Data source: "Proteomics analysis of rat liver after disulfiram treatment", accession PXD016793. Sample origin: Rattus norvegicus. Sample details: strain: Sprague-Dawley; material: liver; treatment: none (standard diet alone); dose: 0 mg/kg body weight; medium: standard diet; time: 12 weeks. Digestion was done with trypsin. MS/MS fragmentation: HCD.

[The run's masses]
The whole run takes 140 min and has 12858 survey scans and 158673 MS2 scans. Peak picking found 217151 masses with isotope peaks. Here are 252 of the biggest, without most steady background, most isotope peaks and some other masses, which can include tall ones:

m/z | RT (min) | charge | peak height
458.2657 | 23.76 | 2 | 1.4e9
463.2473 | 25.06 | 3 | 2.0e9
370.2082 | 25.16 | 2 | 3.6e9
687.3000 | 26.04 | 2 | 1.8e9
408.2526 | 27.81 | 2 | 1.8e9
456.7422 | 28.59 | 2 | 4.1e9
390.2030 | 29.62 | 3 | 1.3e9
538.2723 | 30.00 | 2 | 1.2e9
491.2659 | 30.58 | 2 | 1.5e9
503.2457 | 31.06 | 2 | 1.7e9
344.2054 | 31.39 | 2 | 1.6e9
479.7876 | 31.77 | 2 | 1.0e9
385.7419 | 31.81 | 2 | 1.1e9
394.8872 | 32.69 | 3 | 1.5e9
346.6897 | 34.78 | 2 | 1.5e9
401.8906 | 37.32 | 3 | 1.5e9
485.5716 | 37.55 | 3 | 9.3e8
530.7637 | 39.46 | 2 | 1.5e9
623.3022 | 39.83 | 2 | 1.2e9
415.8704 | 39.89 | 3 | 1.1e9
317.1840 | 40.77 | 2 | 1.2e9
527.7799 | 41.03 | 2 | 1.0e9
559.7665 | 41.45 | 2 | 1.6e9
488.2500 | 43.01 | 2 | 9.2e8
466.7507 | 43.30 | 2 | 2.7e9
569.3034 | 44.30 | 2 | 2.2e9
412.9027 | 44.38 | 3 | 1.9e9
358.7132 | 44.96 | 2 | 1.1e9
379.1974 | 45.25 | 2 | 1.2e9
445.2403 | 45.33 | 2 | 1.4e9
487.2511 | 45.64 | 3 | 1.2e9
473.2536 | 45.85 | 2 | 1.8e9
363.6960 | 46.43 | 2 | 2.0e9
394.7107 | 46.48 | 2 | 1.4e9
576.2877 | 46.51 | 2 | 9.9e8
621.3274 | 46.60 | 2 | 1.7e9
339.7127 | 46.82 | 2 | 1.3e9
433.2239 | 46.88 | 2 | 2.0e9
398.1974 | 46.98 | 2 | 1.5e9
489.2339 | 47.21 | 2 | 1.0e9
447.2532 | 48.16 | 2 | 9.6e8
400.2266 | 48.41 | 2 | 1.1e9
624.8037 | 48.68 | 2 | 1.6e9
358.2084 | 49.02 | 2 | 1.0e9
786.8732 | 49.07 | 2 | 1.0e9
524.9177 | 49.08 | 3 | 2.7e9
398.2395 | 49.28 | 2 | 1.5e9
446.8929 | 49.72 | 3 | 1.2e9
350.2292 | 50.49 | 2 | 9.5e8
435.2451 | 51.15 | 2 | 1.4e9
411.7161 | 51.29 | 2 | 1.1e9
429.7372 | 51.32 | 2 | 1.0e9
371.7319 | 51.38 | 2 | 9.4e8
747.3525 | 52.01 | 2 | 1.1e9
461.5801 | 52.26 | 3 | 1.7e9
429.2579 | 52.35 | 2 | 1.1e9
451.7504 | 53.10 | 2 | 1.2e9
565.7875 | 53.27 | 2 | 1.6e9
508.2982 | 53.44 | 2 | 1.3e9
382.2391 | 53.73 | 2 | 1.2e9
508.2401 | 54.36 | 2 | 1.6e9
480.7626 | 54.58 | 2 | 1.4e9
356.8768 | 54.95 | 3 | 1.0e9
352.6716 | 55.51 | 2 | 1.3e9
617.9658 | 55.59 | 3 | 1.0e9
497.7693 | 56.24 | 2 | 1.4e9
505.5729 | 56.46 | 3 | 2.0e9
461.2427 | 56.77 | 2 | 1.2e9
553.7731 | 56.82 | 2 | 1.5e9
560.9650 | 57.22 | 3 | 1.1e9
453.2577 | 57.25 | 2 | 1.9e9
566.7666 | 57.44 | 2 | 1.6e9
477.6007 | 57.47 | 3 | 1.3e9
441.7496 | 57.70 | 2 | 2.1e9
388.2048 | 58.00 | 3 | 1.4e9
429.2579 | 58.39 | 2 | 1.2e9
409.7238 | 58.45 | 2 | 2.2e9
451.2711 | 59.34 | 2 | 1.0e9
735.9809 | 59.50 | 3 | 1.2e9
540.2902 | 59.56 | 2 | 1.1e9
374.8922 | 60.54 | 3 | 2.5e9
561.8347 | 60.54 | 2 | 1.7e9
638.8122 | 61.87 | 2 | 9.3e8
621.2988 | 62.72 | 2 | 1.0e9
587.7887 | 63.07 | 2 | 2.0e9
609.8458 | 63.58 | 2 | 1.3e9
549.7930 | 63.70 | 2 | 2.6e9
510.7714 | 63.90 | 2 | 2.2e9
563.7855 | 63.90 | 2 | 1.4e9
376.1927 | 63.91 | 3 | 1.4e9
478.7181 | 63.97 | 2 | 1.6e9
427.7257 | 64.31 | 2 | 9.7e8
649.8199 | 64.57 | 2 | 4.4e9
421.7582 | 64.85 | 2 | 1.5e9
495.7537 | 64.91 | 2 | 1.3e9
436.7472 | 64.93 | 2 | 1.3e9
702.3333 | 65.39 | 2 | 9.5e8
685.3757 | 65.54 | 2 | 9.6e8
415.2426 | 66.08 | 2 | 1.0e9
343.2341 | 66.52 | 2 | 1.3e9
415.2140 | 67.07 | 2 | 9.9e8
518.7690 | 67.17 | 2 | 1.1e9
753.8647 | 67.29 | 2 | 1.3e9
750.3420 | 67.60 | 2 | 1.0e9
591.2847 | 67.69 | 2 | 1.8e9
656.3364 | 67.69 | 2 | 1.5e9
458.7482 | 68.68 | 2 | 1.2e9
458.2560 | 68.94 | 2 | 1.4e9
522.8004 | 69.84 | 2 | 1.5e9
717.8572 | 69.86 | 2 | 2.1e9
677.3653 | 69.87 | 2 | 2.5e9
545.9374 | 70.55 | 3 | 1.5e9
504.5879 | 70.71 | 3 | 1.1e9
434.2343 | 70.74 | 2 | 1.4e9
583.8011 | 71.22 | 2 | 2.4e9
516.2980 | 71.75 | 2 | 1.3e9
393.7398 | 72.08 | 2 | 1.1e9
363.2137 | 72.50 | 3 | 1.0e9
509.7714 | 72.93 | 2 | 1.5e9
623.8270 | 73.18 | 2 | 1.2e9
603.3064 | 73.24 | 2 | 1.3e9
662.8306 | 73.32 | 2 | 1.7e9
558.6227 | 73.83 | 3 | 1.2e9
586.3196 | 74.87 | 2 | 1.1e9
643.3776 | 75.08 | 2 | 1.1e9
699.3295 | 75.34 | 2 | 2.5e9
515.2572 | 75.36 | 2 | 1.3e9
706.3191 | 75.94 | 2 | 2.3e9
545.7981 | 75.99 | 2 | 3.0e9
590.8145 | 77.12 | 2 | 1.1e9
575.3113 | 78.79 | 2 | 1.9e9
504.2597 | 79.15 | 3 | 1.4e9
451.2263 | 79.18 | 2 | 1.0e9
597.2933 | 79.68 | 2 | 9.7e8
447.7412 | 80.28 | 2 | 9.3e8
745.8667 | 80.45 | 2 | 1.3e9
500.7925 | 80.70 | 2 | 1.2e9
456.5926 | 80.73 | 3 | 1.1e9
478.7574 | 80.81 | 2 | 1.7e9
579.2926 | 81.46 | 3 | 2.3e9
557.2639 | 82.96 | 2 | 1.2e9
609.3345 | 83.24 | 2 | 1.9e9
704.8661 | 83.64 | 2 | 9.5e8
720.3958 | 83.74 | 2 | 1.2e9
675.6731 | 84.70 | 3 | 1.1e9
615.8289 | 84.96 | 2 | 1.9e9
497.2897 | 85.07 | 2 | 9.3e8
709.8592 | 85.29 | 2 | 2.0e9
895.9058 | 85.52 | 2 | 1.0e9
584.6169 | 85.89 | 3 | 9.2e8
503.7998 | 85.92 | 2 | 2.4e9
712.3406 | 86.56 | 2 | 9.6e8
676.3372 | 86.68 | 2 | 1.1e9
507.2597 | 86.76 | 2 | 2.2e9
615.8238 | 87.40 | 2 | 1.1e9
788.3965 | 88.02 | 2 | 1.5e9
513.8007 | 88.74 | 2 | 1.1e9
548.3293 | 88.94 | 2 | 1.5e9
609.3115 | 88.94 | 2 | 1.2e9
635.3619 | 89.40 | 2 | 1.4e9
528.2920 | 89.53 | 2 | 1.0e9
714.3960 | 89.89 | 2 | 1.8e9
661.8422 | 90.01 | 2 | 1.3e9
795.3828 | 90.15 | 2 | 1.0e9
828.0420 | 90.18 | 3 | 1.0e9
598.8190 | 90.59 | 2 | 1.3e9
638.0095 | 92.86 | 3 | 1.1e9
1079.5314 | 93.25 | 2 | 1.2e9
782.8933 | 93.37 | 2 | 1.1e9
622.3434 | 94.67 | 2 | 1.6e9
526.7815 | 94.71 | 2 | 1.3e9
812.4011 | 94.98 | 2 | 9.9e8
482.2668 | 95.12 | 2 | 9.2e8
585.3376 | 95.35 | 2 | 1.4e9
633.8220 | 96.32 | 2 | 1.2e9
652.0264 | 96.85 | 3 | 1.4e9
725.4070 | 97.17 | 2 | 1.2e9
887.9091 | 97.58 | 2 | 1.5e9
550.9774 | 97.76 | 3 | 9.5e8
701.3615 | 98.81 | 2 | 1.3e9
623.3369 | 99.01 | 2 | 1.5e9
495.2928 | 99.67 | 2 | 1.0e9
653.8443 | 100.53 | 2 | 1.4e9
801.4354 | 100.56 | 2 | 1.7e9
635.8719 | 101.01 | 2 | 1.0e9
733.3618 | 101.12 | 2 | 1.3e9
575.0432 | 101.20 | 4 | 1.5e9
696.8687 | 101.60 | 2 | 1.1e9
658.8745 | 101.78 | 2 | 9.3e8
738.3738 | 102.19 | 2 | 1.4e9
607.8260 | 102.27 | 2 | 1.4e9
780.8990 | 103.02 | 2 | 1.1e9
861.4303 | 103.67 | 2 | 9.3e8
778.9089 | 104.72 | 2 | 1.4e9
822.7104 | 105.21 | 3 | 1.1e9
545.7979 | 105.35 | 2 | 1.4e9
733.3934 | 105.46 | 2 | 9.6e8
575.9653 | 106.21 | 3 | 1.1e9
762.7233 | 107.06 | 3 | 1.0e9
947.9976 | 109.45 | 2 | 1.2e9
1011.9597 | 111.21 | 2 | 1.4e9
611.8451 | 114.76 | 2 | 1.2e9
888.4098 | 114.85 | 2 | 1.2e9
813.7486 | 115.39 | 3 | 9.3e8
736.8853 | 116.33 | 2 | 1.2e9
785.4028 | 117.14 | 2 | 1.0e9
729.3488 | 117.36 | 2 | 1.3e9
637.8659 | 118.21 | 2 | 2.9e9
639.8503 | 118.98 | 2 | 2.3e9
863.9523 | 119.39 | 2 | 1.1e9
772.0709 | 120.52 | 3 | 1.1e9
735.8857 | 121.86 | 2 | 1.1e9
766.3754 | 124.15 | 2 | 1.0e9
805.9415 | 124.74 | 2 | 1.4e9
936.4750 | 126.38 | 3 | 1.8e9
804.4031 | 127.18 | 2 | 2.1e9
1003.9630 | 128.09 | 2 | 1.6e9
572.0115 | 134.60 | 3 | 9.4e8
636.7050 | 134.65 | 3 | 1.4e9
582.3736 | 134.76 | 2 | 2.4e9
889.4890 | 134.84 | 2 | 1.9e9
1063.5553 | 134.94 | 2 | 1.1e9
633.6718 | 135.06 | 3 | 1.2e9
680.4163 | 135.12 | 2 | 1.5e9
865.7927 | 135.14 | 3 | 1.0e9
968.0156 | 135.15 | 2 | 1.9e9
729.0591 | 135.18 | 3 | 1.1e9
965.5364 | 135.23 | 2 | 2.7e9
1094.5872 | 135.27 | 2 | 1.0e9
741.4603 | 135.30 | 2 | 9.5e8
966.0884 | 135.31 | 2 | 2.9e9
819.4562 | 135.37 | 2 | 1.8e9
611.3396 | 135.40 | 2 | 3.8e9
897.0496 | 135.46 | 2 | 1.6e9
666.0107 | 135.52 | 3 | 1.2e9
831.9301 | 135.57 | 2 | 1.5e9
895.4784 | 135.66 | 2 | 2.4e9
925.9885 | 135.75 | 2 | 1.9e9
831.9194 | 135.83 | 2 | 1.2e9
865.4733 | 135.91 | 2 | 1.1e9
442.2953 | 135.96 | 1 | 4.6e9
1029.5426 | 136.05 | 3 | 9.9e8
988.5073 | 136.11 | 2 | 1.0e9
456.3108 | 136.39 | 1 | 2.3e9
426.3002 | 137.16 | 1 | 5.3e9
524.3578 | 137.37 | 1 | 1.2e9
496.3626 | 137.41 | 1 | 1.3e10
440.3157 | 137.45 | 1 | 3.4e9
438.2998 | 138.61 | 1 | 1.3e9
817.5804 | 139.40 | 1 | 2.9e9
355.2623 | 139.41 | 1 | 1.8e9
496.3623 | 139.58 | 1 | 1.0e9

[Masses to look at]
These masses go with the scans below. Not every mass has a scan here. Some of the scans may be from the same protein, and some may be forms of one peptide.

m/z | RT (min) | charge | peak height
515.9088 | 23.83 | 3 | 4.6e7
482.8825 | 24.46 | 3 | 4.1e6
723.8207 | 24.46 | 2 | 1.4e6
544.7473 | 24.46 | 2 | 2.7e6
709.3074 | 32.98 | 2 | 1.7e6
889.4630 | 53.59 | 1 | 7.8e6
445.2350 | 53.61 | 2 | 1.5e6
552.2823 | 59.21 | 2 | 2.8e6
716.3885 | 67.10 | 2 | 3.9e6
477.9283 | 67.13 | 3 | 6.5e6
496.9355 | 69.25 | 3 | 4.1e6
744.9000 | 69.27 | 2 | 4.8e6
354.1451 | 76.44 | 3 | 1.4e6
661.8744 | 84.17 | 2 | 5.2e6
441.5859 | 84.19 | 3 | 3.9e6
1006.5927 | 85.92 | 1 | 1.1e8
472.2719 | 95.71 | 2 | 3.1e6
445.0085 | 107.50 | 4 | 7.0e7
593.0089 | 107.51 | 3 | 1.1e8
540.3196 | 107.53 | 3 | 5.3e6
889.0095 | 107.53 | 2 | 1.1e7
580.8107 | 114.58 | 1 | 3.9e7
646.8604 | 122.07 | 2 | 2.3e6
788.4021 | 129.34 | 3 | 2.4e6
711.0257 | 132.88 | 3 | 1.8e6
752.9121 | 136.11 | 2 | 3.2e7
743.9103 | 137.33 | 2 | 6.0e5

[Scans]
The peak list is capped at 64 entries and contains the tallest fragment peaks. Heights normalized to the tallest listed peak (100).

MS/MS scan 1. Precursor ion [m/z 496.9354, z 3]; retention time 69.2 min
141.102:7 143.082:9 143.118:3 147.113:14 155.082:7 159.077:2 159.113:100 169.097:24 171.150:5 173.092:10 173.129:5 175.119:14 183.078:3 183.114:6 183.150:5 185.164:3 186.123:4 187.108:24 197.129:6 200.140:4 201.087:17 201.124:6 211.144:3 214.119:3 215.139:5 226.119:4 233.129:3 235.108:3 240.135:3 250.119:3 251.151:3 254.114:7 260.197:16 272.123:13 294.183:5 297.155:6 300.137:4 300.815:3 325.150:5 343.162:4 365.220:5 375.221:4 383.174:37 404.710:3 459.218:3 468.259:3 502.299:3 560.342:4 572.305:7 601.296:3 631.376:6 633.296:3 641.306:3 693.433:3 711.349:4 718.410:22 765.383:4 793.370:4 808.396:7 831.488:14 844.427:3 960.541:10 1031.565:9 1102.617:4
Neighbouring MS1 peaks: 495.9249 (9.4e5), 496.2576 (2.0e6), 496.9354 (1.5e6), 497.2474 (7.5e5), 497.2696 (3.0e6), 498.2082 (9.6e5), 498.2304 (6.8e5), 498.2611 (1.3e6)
Annotation:
ion	m/z
int. AA	143.08
y1	147.11
int. SA	159.08
a2	159.11
b2-H2O	169.10
int. EA-CO	173.09
int. LS-CO	173.13
int. EA-H2O	183.08
int. LS-H2O	183.11
b2	187.11
int. EA	201.09
int. LS	201.12
int. AAA	214.12
int. EAA-H2O	254.11
y2	260.20
int. EAA	272.12
int. EAAA	343.16
y3	375.22
int. SAK(cam)D	459.22
y4	560.34
y5	631.38
y6	718.41
y7	831.49
y8	960.54
y9	1031.57
y10	1102.62
Possible identities:
1) SVEAAAELSAK(cam)DLK (confidence 75%)

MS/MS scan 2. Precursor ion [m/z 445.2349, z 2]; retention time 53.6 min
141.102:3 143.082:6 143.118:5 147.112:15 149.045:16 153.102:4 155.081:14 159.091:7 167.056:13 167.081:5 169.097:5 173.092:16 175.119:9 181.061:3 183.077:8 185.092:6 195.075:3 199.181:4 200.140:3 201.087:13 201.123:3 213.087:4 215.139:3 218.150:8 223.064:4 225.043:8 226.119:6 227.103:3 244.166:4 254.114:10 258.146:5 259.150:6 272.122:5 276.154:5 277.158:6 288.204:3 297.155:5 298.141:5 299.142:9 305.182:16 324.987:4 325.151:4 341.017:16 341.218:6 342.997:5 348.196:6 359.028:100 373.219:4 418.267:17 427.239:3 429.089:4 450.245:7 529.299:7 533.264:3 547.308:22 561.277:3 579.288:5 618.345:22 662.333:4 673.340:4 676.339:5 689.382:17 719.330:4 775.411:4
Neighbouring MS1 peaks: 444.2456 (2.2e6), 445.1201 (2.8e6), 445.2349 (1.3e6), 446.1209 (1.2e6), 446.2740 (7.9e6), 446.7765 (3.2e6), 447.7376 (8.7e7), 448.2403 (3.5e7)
Annotation:
ion	m/z
y1	147.11
a2	173.09
b2-H2O	183.08
y2-H2O	200.14
b2	201.09
y2-NH3	201.12
y2	218.15
b3-H2O	254.11
b3	272.12
y3	305.18
b4-H2O	325.15
y4	418.27
y5-H2O	529.30
y5	547.31
y6	618.35
y7	689.38
Possible identities:
1) EAAAELSAK (confidence 99%)

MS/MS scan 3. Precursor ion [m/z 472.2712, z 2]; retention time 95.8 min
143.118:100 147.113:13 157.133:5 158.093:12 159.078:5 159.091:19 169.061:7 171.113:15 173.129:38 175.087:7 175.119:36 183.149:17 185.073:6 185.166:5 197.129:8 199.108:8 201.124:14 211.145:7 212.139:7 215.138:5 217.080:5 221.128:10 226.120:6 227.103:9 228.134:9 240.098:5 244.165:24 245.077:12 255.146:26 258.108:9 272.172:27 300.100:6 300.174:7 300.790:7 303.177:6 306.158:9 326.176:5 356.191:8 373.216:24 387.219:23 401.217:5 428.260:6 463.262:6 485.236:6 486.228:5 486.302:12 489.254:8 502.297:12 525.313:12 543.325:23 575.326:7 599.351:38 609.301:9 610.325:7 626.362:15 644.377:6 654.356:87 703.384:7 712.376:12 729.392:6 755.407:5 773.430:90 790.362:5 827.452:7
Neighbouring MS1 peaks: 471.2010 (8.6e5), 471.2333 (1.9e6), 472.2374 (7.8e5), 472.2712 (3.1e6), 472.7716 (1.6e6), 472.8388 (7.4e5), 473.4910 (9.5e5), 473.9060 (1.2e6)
Annotation:
ion	m/z
a2	143.12
y1-NH3	158.09
b2	171.11
y1	175.12
int. LT-H2O	197.13
int. TP	199.11
int. LT	215.14
y2-NH3	255.15
y2	272.17
b3-H2O	300.17
y3-NH3	356.19
y3	373.22
y7²⁺	387.22
b4	401.22
prec-H2O²⁺	463.26
y4	486.30
y5-H2O	525.31
y5	543.33
y6	626.36
b7-H2O	654.36
y7	773.43
Possible identities:
1) GLFT(-h2o)GLTPR (confidence 85%)

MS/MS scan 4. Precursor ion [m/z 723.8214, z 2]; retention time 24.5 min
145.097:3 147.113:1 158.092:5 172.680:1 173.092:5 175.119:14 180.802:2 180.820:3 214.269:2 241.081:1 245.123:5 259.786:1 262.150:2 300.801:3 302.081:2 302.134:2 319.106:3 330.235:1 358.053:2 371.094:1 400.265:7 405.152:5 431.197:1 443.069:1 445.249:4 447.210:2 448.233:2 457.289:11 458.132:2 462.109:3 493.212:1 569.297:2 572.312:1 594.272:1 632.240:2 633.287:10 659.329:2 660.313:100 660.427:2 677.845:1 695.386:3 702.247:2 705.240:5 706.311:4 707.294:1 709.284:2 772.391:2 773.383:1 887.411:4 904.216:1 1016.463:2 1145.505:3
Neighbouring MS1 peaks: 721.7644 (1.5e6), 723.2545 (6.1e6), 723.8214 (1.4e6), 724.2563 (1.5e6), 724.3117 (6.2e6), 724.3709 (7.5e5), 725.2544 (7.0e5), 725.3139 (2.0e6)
Annotation:
ion	m/z
a2	145.10
y1-NH3	158.09
b2	173.09
y1	175.12
b3	302.13
y3	457.29
y4	572.31
y6	772.39
y7	887.41
y8	1016.46
y9	1145.51
Possible identities:
1) TAEEEDEADPK(cam)R (confidence 65%)
2) TAEEEDEAD(cam)PKR (confidence 5%)
The doubt is over which residue is modified.

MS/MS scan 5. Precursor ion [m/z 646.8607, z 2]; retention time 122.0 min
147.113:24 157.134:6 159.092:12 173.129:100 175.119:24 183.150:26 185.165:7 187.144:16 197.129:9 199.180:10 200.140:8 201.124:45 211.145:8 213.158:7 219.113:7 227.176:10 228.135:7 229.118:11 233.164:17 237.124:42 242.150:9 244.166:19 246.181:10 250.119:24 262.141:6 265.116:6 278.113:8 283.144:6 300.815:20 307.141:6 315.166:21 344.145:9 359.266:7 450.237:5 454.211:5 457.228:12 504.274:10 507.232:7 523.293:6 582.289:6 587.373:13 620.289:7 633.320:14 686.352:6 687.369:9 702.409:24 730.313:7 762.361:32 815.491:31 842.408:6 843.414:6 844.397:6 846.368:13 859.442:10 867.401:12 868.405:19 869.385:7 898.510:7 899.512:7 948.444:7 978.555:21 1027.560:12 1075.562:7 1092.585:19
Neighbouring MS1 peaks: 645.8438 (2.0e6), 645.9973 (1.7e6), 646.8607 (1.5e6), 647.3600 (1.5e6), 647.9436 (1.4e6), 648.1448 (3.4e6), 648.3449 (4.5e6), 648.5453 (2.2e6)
Annotation:
ion	m/z
y1	147.11
a2	173.13
b2	201.12
y2	246.18
b3	315.17
int. DLD	344.15
y3	359.27
int. IDLD	457.23
y5	587.37
y6	702.41
y7	815.49
y8	978.56
y9-NH3	1075.56
y9	1092.59
Possible identities:
1) SLNYIDLDLVK (confidence 99%)

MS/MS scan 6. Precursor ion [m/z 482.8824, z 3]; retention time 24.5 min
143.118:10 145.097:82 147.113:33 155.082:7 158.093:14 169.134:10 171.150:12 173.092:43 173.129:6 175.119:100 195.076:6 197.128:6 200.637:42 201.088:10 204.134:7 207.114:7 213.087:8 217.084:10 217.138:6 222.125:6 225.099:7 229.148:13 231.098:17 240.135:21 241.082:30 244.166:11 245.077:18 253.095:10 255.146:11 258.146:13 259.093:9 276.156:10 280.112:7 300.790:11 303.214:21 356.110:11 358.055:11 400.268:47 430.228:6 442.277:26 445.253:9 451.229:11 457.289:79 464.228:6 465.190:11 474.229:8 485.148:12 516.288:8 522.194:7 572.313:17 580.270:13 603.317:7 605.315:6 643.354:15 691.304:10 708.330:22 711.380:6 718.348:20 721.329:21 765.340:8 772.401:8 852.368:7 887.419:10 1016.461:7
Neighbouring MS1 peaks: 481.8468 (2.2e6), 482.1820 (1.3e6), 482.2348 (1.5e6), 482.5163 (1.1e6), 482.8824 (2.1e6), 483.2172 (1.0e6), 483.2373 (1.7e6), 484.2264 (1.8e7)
Annotation:
ion	m/z
a2	145.10
b2-H2O	155.08
y1-NH3	158.09
b2	173.09
y1	175.12
y3²⁺	229.15
y3	457.29
y4	572.31
y5	643.35
y6	772.40
y7	887.42
y8	1016.46
Possible identities:
1) TAEEEDEADPK(cam)R (confidence 50%)
2) TAEEEDEAD(cam)PKR (confidence 20%)
The doubt is over which residue is modified.

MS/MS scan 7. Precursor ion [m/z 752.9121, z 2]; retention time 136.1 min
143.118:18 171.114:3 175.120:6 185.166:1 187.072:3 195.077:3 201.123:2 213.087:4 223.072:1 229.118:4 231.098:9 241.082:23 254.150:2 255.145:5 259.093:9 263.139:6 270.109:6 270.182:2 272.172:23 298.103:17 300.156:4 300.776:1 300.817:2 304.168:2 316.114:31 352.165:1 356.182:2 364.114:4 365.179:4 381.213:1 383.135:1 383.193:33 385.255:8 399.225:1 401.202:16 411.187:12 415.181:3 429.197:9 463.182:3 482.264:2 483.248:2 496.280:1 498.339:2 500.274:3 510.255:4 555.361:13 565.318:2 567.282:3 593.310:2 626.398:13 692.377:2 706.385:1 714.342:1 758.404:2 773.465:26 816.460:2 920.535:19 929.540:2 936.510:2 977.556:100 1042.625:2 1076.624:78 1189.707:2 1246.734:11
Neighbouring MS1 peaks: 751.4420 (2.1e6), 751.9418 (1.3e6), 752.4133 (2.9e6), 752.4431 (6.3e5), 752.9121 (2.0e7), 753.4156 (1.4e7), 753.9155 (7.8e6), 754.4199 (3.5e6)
Annotation:
ion	m/z
int. GI-CO	143.12
int. GI	171.11
y1	175.12
int. EG	187.07
a2	231.10
b2-H2O	241.08
y2-NH3	255.15
b2	259.09
int. GIV	270.18
y2	272.17
b3-H2O	298.10
int. EGI	300.16
int. VGF	304.17
b3	316.11
int. GFF	352.17
y3	385.26
int. EGIV	399.23
a4	401.20
b4-H2O	411.19
b4	429.20
y4	498.34
b5-H2O	510.26
y5	555.36
b6-H2O	567.28
y6	626.40
b7-H2O	714.34
y7	773.47
y8	920.54
y9	977.56
y10	1076.62
y11	1189.71
y12	1246.73
Possible identities:
1) EEGIVGFFAGLIPR (confidence 99%)

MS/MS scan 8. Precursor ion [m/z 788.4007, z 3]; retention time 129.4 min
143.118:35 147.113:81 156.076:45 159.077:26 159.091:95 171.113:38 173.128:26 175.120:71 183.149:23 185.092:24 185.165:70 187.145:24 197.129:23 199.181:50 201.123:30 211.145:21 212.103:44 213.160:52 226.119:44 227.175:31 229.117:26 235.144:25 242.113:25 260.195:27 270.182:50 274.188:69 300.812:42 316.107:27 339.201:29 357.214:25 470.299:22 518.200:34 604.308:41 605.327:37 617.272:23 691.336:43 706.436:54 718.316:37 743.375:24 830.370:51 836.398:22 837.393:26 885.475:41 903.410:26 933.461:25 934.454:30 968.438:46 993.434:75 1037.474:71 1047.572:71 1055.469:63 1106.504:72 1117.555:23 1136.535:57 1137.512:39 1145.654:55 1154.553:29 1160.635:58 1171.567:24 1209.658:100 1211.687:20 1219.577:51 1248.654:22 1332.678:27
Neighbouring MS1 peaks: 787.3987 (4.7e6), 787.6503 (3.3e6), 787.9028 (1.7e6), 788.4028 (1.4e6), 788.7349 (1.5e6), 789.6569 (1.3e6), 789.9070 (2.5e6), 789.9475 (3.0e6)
Annotation:
ion	m/z
y1	147.11
y3²⁺	187.15
a2	197.13
y2	260.20
b5	604.31
y10²⁺	605.33
b6	691.34
b7-H2O	836.40
b7-NH3	837.39
y7	885.48
b8	968.44
b9-H2O	1037.47
b9	1055.47
b10-H2O	1136.54
b10-NH3	1137.51
y10-CH4SO	1145.65
b10	1154.55
y10	1209.66
Possible identities:
1) (pyro)-QIIHESYNSVPNLHDIM(ox)LLK (confidence 90%)

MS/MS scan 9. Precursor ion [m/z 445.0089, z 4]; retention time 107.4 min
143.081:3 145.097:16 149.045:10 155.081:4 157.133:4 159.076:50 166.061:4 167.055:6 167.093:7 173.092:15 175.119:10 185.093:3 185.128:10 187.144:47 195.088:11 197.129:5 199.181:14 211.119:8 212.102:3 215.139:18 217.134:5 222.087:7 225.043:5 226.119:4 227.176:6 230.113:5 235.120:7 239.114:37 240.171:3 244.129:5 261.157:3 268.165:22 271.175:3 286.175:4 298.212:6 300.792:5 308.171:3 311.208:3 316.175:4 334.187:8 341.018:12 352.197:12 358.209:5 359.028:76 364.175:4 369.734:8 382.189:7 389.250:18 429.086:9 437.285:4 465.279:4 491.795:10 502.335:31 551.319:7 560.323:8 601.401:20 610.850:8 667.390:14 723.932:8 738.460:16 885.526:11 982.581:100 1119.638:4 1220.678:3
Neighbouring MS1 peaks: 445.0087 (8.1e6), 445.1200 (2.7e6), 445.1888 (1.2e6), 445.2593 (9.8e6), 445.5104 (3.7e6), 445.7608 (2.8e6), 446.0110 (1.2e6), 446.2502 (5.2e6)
Annotation:
ion	m/z
int. AA	143.08
int. AT-CO	145.10
int. AT-H2O	155.08
b2	159.08
int. AT	173.09
y1	175.12
int. TL-CO	187.14
int. TL-H2O	197.13
int. LI-CO	199.18
int. TH-CO	211.12
b3-H2O	212.10
int. TL	215.14
int. AAT-H2O	226.12
int. LI	227.18
b3	230.11
int. HP	235.12
int. TH	239.11
int. AAT	244.13
int. ATL-H2O	268.17
y2-NH3	271.18
int. ATL	286.18
int. ITH-H2O	334.19
int. ITH	352.20
y6²⁺	369.73
int. HPF	382.19
y3	389.25
int. LITH	465.28
y8²⁺	491.80
y4	502.34
y9-H2O²⁺	551.32
y9²⁺	560.32
y5	601.40
y10²⁺	610.85
y11²⁺	667.39
y12²⁺	723.93
y6	738.46
y7	885.53
y8	982.58
y9	1119.64
y10	1220.68
Possible identities:
1) SAATLITHPFHVITLR (confidence 99%)

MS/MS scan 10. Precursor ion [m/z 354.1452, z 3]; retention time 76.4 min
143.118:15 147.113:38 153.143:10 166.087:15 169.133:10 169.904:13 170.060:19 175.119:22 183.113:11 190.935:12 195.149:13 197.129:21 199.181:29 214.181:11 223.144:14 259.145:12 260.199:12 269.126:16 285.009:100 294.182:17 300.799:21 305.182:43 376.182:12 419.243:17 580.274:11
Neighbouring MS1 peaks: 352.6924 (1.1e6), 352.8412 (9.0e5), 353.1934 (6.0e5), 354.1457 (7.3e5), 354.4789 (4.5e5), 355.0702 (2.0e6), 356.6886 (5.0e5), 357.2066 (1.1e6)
Annotation: nothing assigned
Possible identities: unidentified

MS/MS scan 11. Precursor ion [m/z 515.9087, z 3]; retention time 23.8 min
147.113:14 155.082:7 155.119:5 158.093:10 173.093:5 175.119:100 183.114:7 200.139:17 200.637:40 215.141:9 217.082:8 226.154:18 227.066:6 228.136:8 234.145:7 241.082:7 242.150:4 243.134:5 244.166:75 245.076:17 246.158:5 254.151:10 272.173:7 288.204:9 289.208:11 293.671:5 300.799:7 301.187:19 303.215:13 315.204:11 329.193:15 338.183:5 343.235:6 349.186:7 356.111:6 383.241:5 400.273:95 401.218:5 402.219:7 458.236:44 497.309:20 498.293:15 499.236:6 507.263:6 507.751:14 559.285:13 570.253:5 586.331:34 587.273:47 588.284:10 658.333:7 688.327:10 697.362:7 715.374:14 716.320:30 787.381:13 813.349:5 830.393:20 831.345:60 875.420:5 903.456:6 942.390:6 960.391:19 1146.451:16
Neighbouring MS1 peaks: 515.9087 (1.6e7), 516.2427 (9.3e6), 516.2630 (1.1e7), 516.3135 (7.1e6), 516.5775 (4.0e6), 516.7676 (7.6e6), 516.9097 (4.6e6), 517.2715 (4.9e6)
Annotation:
ion	m/z
int. TA-H2O	155.08
y1-NH3	158.09
int. TA	173.09
y1	175.12
y3²⁺	200.64
int. ED-CO	217.08
int. PK	226.15
int. ED-H2O	227.07
int. ED	245.08
y5²⁺	293.67
y2	303.22
b3	329.19
y6-H2O²⁺	349.19
y3-NH3	383.24
b4	458.24
a5	559.29
b5-NH3	570.25
y5	586.33
b5	587.27
a6	688.33
y6-H2O	697.36
y6	715.37
b6	716.32
y7	830.39
b7	831.35
b8	960.39
b10	1146.45
Possible identities:
1) RTAEEEDEADPKR (confidence 99%)

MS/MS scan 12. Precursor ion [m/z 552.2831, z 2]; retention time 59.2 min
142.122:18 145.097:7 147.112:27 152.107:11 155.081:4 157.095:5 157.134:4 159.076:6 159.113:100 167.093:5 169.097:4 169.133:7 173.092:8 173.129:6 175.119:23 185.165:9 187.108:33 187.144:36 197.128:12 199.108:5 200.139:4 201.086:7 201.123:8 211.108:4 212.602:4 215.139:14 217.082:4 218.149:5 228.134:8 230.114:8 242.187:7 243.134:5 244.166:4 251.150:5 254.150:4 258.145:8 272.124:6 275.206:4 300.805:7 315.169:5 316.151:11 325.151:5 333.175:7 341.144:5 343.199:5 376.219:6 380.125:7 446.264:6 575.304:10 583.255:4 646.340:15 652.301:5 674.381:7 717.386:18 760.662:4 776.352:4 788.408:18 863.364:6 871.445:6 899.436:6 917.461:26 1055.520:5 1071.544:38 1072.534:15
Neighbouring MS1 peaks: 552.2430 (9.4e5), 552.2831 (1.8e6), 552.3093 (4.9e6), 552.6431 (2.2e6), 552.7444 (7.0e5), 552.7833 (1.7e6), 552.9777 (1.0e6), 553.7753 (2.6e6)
Annotation:
ion	m/z
y1	147.11
a2	159.11
b2-H2O	169.10
int. EA-CO	173.09
b2	187.11
y2-H2O	200.14
int. EA	201.09
y2-NH3	201.12
int. EL-CO	215.14
y2	218.15
int. EL	243.13
int. EAA	272.12
y3-H2O	315.17
b3	316.15
y3	333.18
y4	446.26
y5	575.30
y6	646.34
y7	717.39
y8	788.41
y9-H2O	899.44
y9	917.46
Possible identities:
1) SVEAAAELS(fo)AK (confidence 90%)

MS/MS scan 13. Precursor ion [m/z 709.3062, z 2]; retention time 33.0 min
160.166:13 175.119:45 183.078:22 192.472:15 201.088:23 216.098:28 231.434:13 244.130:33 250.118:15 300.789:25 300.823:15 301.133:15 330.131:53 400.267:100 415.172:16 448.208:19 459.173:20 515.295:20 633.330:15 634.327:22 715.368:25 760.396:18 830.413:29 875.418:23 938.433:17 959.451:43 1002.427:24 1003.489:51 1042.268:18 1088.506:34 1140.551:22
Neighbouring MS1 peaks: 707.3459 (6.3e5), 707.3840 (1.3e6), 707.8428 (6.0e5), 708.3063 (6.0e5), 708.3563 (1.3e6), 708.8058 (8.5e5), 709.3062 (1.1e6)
Relative to scan 11, the neutral mass is about 128.11 Da lighter. Recurring here: scan 11's y1, y6 and y7. Moved by the same mass: that scan's b3 to 201.09 (b2 here), b4 to 330.13 (b3 here), b5 to 459.17 (b4 here).
Annotation:
ion	m/z
y1	175.12
b2-H2O	183.08
b2	201.09
b3	330.13
y3	400.27
b4	459.17
y4	515.30
y6	715.37
y7	830.41
y8	959.45
y9	1088.51
Possible identities:
1) (fo)-TAEEEDEADPKR (confidence 85%)

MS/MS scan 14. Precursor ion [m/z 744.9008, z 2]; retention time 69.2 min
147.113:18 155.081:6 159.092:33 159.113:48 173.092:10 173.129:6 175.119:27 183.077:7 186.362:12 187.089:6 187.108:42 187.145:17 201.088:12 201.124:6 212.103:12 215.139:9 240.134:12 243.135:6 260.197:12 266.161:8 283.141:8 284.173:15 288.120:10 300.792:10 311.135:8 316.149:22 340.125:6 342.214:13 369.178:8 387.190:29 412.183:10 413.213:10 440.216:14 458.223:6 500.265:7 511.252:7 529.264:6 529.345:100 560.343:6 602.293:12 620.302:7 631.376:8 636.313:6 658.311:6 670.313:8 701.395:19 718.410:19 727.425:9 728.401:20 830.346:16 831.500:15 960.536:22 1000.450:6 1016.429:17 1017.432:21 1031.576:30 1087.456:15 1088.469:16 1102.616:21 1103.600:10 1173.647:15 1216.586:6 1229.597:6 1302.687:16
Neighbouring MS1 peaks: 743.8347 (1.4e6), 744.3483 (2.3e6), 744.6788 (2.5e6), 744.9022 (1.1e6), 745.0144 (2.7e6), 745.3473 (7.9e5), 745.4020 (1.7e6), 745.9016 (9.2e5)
Compared with scan 12, this peptide measures about 385.24 Da heavier. The peaks in common include scan 12's b2, b3 and y1. Shifted by that mass: scan 12's y3 to 718.41 (y6 here), y4 to 831.50 (y7 here), y5 to 960.54 (y8 here), y6 to 1031.58 (y9 here), y7 to 1102.62 (y10 here).
Annotation:
ion	m/z
y1	147.11
a2	159.11
int. EA-CO	173.09
int. LS-CO	173.13
int. EA-H2O	183.08
b2	187.11
int. EA	201.09
int. LS	201.12
int. EL-CO	215.14
int. EL	243.14
y2	260.20
b3	316.15
b4-H2O	369.18
b4	387.19
b5-H2O	440.22
b5	458.22
b6-H2O	511.25
b6	529.26
y4	560.34
y5	631.38
b7	658.31
y13²⁺	701.40
y6	718.41
y7	831.50
y8	960.54
y9	1031.58
y10	1102.62
y11	1173.65
b12	1229.60
y12	1302.69
Possible identities:
1) SVEAAAELSAK(cam)DLK (confidence 70%)
2) SVEAAAELSAKD(cam)LK (confidence 5%)
The doubt is over which residue is modified.

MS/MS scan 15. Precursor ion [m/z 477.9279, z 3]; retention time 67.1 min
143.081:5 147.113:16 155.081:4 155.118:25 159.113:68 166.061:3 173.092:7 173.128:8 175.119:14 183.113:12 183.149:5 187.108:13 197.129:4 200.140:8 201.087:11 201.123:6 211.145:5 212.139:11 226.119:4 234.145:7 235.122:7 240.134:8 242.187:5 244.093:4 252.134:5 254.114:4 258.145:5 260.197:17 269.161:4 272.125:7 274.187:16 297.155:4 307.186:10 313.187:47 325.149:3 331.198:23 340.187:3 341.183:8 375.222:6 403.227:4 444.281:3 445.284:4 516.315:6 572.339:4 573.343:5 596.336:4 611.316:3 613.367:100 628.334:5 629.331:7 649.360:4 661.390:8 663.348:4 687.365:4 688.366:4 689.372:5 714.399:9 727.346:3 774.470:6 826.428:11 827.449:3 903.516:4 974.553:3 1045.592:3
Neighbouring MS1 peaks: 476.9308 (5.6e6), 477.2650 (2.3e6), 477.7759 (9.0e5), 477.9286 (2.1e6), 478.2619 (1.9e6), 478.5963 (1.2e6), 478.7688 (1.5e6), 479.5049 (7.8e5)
Relative to scan 12, the neutral mass is about 328.21 Da heavier. The peaks in common include that scan's b2 and y1. Moved by the same mass: scan 12's y3 to 661.39 (y6 here), y4 to 774.47 (y7 here), y5 to 903.52 (y8 here), y6 to 974.55 (y9 here), y7 to 1045.59 (y10 here).
Annotation:
ion	m/z
y1	147.11
a2	159.11
b2	187.11
y2-H2O	242.19
int. EAA-H2O	254.11
y2	260.20
int. EAA	272.13
y6²⁺	331.20
y3	375.22
y6	661.39
y7	774.47
y8	903.52
y9	974.55
y10	1045.59
Possible identities:
1) SVEAAAELSAKDLK (confidence 98%)

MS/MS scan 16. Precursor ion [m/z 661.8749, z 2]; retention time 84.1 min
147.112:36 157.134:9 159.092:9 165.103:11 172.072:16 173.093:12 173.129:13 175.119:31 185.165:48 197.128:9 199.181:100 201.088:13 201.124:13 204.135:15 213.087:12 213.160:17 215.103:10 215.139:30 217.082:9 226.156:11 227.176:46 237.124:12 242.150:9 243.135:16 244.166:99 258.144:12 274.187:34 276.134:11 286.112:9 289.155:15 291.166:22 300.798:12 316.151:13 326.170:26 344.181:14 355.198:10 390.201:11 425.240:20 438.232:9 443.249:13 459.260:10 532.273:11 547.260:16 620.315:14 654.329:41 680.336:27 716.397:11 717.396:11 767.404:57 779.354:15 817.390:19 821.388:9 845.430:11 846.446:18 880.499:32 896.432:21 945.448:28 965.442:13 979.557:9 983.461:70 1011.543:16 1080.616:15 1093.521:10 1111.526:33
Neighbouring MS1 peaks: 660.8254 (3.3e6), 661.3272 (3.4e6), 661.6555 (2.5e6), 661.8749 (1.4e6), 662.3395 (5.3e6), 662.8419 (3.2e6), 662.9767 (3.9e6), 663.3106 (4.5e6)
Annotation:
ion	m/z
y1	175.12
a2	215.14
int. LGA	242.15
b2	243.14
y2	274.19
b3-H2O	326.17
b3	344.18
b4-H2O	425.24
b4	443.25
y6	654.33
y8	880.50
y9	979.56
y10	1080.62
Possible identities:
1) EITVILGAHDVR (confidence 99%)
Probably co-isolated: EAFQEALAAAGDK (2+, m/z 660.83): y1 147.11, b2 201.09, y4 390.20, y6 532.27, y8 716.40, y9 845.43

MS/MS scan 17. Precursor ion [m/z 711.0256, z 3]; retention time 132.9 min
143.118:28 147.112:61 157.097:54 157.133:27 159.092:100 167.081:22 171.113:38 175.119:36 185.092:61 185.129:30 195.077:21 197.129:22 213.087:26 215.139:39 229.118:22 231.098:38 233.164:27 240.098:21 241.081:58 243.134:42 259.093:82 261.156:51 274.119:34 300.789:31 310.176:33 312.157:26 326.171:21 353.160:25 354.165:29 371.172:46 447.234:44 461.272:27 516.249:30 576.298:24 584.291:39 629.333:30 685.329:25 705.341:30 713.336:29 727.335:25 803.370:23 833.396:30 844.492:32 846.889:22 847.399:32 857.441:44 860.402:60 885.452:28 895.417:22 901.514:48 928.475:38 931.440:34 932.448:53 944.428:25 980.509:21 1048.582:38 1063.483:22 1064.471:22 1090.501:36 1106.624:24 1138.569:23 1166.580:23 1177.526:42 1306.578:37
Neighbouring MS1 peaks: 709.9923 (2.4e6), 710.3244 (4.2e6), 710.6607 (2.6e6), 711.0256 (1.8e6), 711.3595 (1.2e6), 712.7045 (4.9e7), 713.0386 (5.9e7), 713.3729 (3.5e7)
Annotation:
ion	m/z
y1	147.11
a2	171.11
y2	261.16
y4	461.27
b5	516.25
y5	576.30
b6	629.33
y6	705.34
y7	833.40
b8	857.44
b9	928.48
y8-NH3	944.43
y9	1090.50
Possible identities:
1) TPM(ox)GIILDALEQQEDSINK (confidence 99%)

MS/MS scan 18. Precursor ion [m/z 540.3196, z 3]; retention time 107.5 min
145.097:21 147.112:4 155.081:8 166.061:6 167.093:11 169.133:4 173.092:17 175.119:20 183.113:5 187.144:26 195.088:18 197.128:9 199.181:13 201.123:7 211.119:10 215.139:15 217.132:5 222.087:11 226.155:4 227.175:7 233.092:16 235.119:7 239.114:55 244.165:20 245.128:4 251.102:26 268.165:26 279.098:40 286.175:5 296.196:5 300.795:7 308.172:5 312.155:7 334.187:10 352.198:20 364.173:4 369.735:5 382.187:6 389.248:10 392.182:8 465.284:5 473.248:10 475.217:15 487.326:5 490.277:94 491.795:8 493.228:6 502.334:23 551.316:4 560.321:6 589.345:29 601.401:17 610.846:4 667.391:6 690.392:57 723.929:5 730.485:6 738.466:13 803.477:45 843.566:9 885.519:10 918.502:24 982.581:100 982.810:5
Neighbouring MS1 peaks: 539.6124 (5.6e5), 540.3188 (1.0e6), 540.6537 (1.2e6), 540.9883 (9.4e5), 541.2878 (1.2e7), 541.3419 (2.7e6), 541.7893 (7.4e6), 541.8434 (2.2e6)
Compared with scan 9, the neutral mass is about 158.07 Da lighter. The two peak together, so the shorter may have broken off the longer in the ion source. Recurring here: that scan's y6²⁺, y7, y8, y8²⁺, y9²⁺, y10²⁺, y11²⁺ and y12²⁺.
Annotation:
ion	m/z
a2	145.10
b2-H2O	155.08
b2	173.09
y1	175.12
b3-H2O	268.17
b3	286.18
int. ITH-H2O	334.19
int. ITH	352.20
y6²⁺	369.74
int. HPF	382.19
y3	389.25
int. LITH	465.28
y8²⁺	491.80
y4	502.33
y9-H2O²⁺	551.32
y9²⁺	560.32
y5	601.40
y10²⁺	610.85
y11²⁺	667.39
y12²⁺	723.93
y6	738.47
y7	885.52
y8	982.58
Possible identities:
1) ATLITHPFHVITLR (confidence 99%)

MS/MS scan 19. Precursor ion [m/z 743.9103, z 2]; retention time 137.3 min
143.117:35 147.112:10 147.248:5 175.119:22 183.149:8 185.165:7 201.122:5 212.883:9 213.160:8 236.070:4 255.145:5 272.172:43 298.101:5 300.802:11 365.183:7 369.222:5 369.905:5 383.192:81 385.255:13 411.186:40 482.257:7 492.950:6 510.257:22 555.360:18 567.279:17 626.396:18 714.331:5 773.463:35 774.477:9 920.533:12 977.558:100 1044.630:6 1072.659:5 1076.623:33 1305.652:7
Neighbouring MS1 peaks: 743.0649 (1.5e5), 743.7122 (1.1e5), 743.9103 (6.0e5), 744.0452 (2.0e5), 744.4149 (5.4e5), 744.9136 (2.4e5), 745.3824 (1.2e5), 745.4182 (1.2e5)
Relative to scan 7, the neutral mass is about 18.00 Da lighter. Recurring here: scan 7's y2, y3, y5, y6, y7, y8, y9 and y10. Shifted by that mass: scan 7's b4 to 411.19.
Annotation:
ion	m/z
y1	175.12
int. IV-CO	185.17
int. IV	213.16
y2-NH3	255.15
y2	272.17
b3	298.10
a4	383.19
y3	385.26
b4	411.19
a5	482.26
b5	510.26
y5	555.36
b6	567.28
y6	626.40
y7	773.46
y8	920.53
y9	977.56
y10	1076.62
Possible identities:
1) (pyro)-EEGIVGFFAGLIPR (confidence 75%)

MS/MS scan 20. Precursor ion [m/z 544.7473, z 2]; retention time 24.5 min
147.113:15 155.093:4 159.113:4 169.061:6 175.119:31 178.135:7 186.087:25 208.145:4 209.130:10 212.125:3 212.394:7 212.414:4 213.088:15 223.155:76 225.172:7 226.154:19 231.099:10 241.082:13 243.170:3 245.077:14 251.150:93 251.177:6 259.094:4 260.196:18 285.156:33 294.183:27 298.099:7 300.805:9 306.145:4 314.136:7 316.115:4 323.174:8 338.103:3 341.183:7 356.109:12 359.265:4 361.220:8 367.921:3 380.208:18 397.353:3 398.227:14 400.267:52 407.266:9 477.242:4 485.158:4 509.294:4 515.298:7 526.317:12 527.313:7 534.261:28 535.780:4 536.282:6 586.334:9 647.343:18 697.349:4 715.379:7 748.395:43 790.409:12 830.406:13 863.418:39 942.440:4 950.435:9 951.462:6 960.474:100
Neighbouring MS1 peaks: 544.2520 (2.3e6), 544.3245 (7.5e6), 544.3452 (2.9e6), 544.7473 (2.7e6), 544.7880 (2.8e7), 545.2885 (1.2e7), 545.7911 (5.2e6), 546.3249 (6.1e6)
Relative to scan 11, the neutral mass is about 457.22 Da lighter. Shared peaks include scan 11's y1, y5, y6 and y7. Shifted by that mass: that scan's b6 to 259.09 (b2 here).
Annotation:
ion	m/z
y1	175.12
a2	231.10
b2-H2O	241.08
b2	259.09
y5-NH3²⁺	285.16
int. DEA	316.12
int. DPK	341.18
b3-H2O	356.11
y3	400.27
b4-H2O	485.16
y4	515.30
y5	586.33
y6	715.38
y7	830.41
Possible identities:
1) EEDEADPKR (confidence 99%)

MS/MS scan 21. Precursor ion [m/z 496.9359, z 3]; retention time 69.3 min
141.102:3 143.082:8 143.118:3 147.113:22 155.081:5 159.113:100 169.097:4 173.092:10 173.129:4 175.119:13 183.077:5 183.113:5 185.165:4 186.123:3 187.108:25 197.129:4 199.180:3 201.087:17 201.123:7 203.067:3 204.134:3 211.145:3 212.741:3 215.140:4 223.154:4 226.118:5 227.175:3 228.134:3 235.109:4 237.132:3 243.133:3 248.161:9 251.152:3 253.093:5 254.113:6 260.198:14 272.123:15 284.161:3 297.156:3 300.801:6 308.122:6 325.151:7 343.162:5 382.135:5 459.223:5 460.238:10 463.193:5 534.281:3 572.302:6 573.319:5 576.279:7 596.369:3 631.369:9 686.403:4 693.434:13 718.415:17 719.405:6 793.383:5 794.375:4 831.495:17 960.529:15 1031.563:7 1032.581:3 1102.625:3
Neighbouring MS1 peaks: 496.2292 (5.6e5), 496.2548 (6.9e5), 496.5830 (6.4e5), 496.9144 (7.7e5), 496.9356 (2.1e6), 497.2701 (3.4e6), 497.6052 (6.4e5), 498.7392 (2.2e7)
Compared with scan 15, this peptide measures about 57.02 Da heavier. Shared peaks include scan 15's b2, y1 and y2. Moved by the same mass: that scan's y6 to 718.42, y7 to 831.50, y8 to 960.53, y9 to 1031.56, y10 to 1102.63.
Annotation:
ion	m/z
int. AA	143.08
y1	147.11
a2	159.11
b2-H2O	169.10
int. EA-CO	173.09
int. LS-CO	173.13
int. EA-H2O	183.08
int. LS-H2O	183.11
b2	187.11
int. EA	201.09
int. LS	201.12
int. EL-CO	215.14
int. EL	243.13
int. EAA-H2O	254.11
y2	260.20
int. EAA	272.12
int. EAAA	343.16
int. SAK(cam)D	459.22
y5	631.37
y6	718.42
y7	831.50
y8	960.53
y9	1031.56
y10	1102.63
Possible identities:
1) SVEAAAELSAK(cam)DLK (confidence 65%)
2) SVEAAAELSAKD(cam)LK (confidence 5%)
The doubt is over which residue is modified.

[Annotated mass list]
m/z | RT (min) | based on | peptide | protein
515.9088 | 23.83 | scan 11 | RTAEEEDEADPKR | Ptms
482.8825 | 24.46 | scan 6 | TAEEEDEADPK(cam)R (uncertain) | Ptms, if the peptide is right
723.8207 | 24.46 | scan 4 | TAEEEDEADPK(cam)R (uncertain) | Ptms, if the peptide is right
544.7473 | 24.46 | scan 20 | EEDEADPKR | Ptms
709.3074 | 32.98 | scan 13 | (fo)-TAEEEDEADPKR | Ptms
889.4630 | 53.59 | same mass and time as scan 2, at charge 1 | EAAAELSAK | Ptms
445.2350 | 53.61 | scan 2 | EAAAELSAK | Ptms
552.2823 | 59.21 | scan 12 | SVEAAAELS(fo)AK | Ptms
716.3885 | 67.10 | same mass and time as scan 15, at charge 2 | SVEAAAELSAKDLK | Ptms
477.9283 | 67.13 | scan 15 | SVEAAAELSAKDLK | Ptms
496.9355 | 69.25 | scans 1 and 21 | SVEAAAELSAK(cam)DLK (uncertain) | Ptms, if the peptide is right
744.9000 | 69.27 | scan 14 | SVEAAAELSAK(cam)DLK (uncertain) | Ptms, if the peptide is right
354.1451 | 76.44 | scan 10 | unknown | -
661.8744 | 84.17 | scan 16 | EITVILGAHDVR | Mcpt2
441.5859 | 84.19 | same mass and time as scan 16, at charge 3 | EITVILGAHDVR | Mcpt2
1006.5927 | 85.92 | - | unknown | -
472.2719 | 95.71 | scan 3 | GLFT(-h2o)GLTPR | Mtch2
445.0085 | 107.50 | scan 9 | SAATLITHPFHVITLR | Mtch2
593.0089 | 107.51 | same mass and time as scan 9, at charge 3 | SAATLITHPFHVITLR | Mtch2
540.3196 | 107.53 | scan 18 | ATLITHPFHVITLR | Mtch2
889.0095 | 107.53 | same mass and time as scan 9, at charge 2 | SAATLITHPFHVITLR | Mtch2
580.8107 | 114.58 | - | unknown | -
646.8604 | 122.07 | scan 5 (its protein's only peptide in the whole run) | SLNYIDLDLVK | Irs1 (rests on one peptide)
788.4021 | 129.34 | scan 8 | (pyro)-QIIHESYNSVPNLHDIM(ox)LLK | Mcpt2
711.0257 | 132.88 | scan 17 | TPM(ox)GIILDALEQQEDSINK | Arl6ip5
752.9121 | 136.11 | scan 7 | EEGIVGFFAGLIPR | Mtch2
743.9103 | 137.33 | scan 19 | (pyro)-EEGIVGFFAGLIPR (uncertain) | Mtch2, if the peptide is right

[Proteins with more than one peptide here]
- Scans 2, 11, 12, 13, 15 and 20: 6 peptides of Parathymosin (Ptms, P04550). These scans cover residues 5-18 and 81-93 of its 102 residues. Scans 1, 4, 6, 14 and 21 may belong here too.
- Scans 3, 7, 9 and 18: 4 peptides of Mitochondrial carrier homolog 2 (Mtch2, A0A0G2K7P7). These scans cover residues 69-77, 123-138 and 163-176 of its 294 residues. Scan 19 may belong here too.
- Scans 8 and 16: 2 peptides of Mast cell protease 2 (Mcpt2, P00770). These scans cover residues 70-81 and 95-114 of its 247 residues.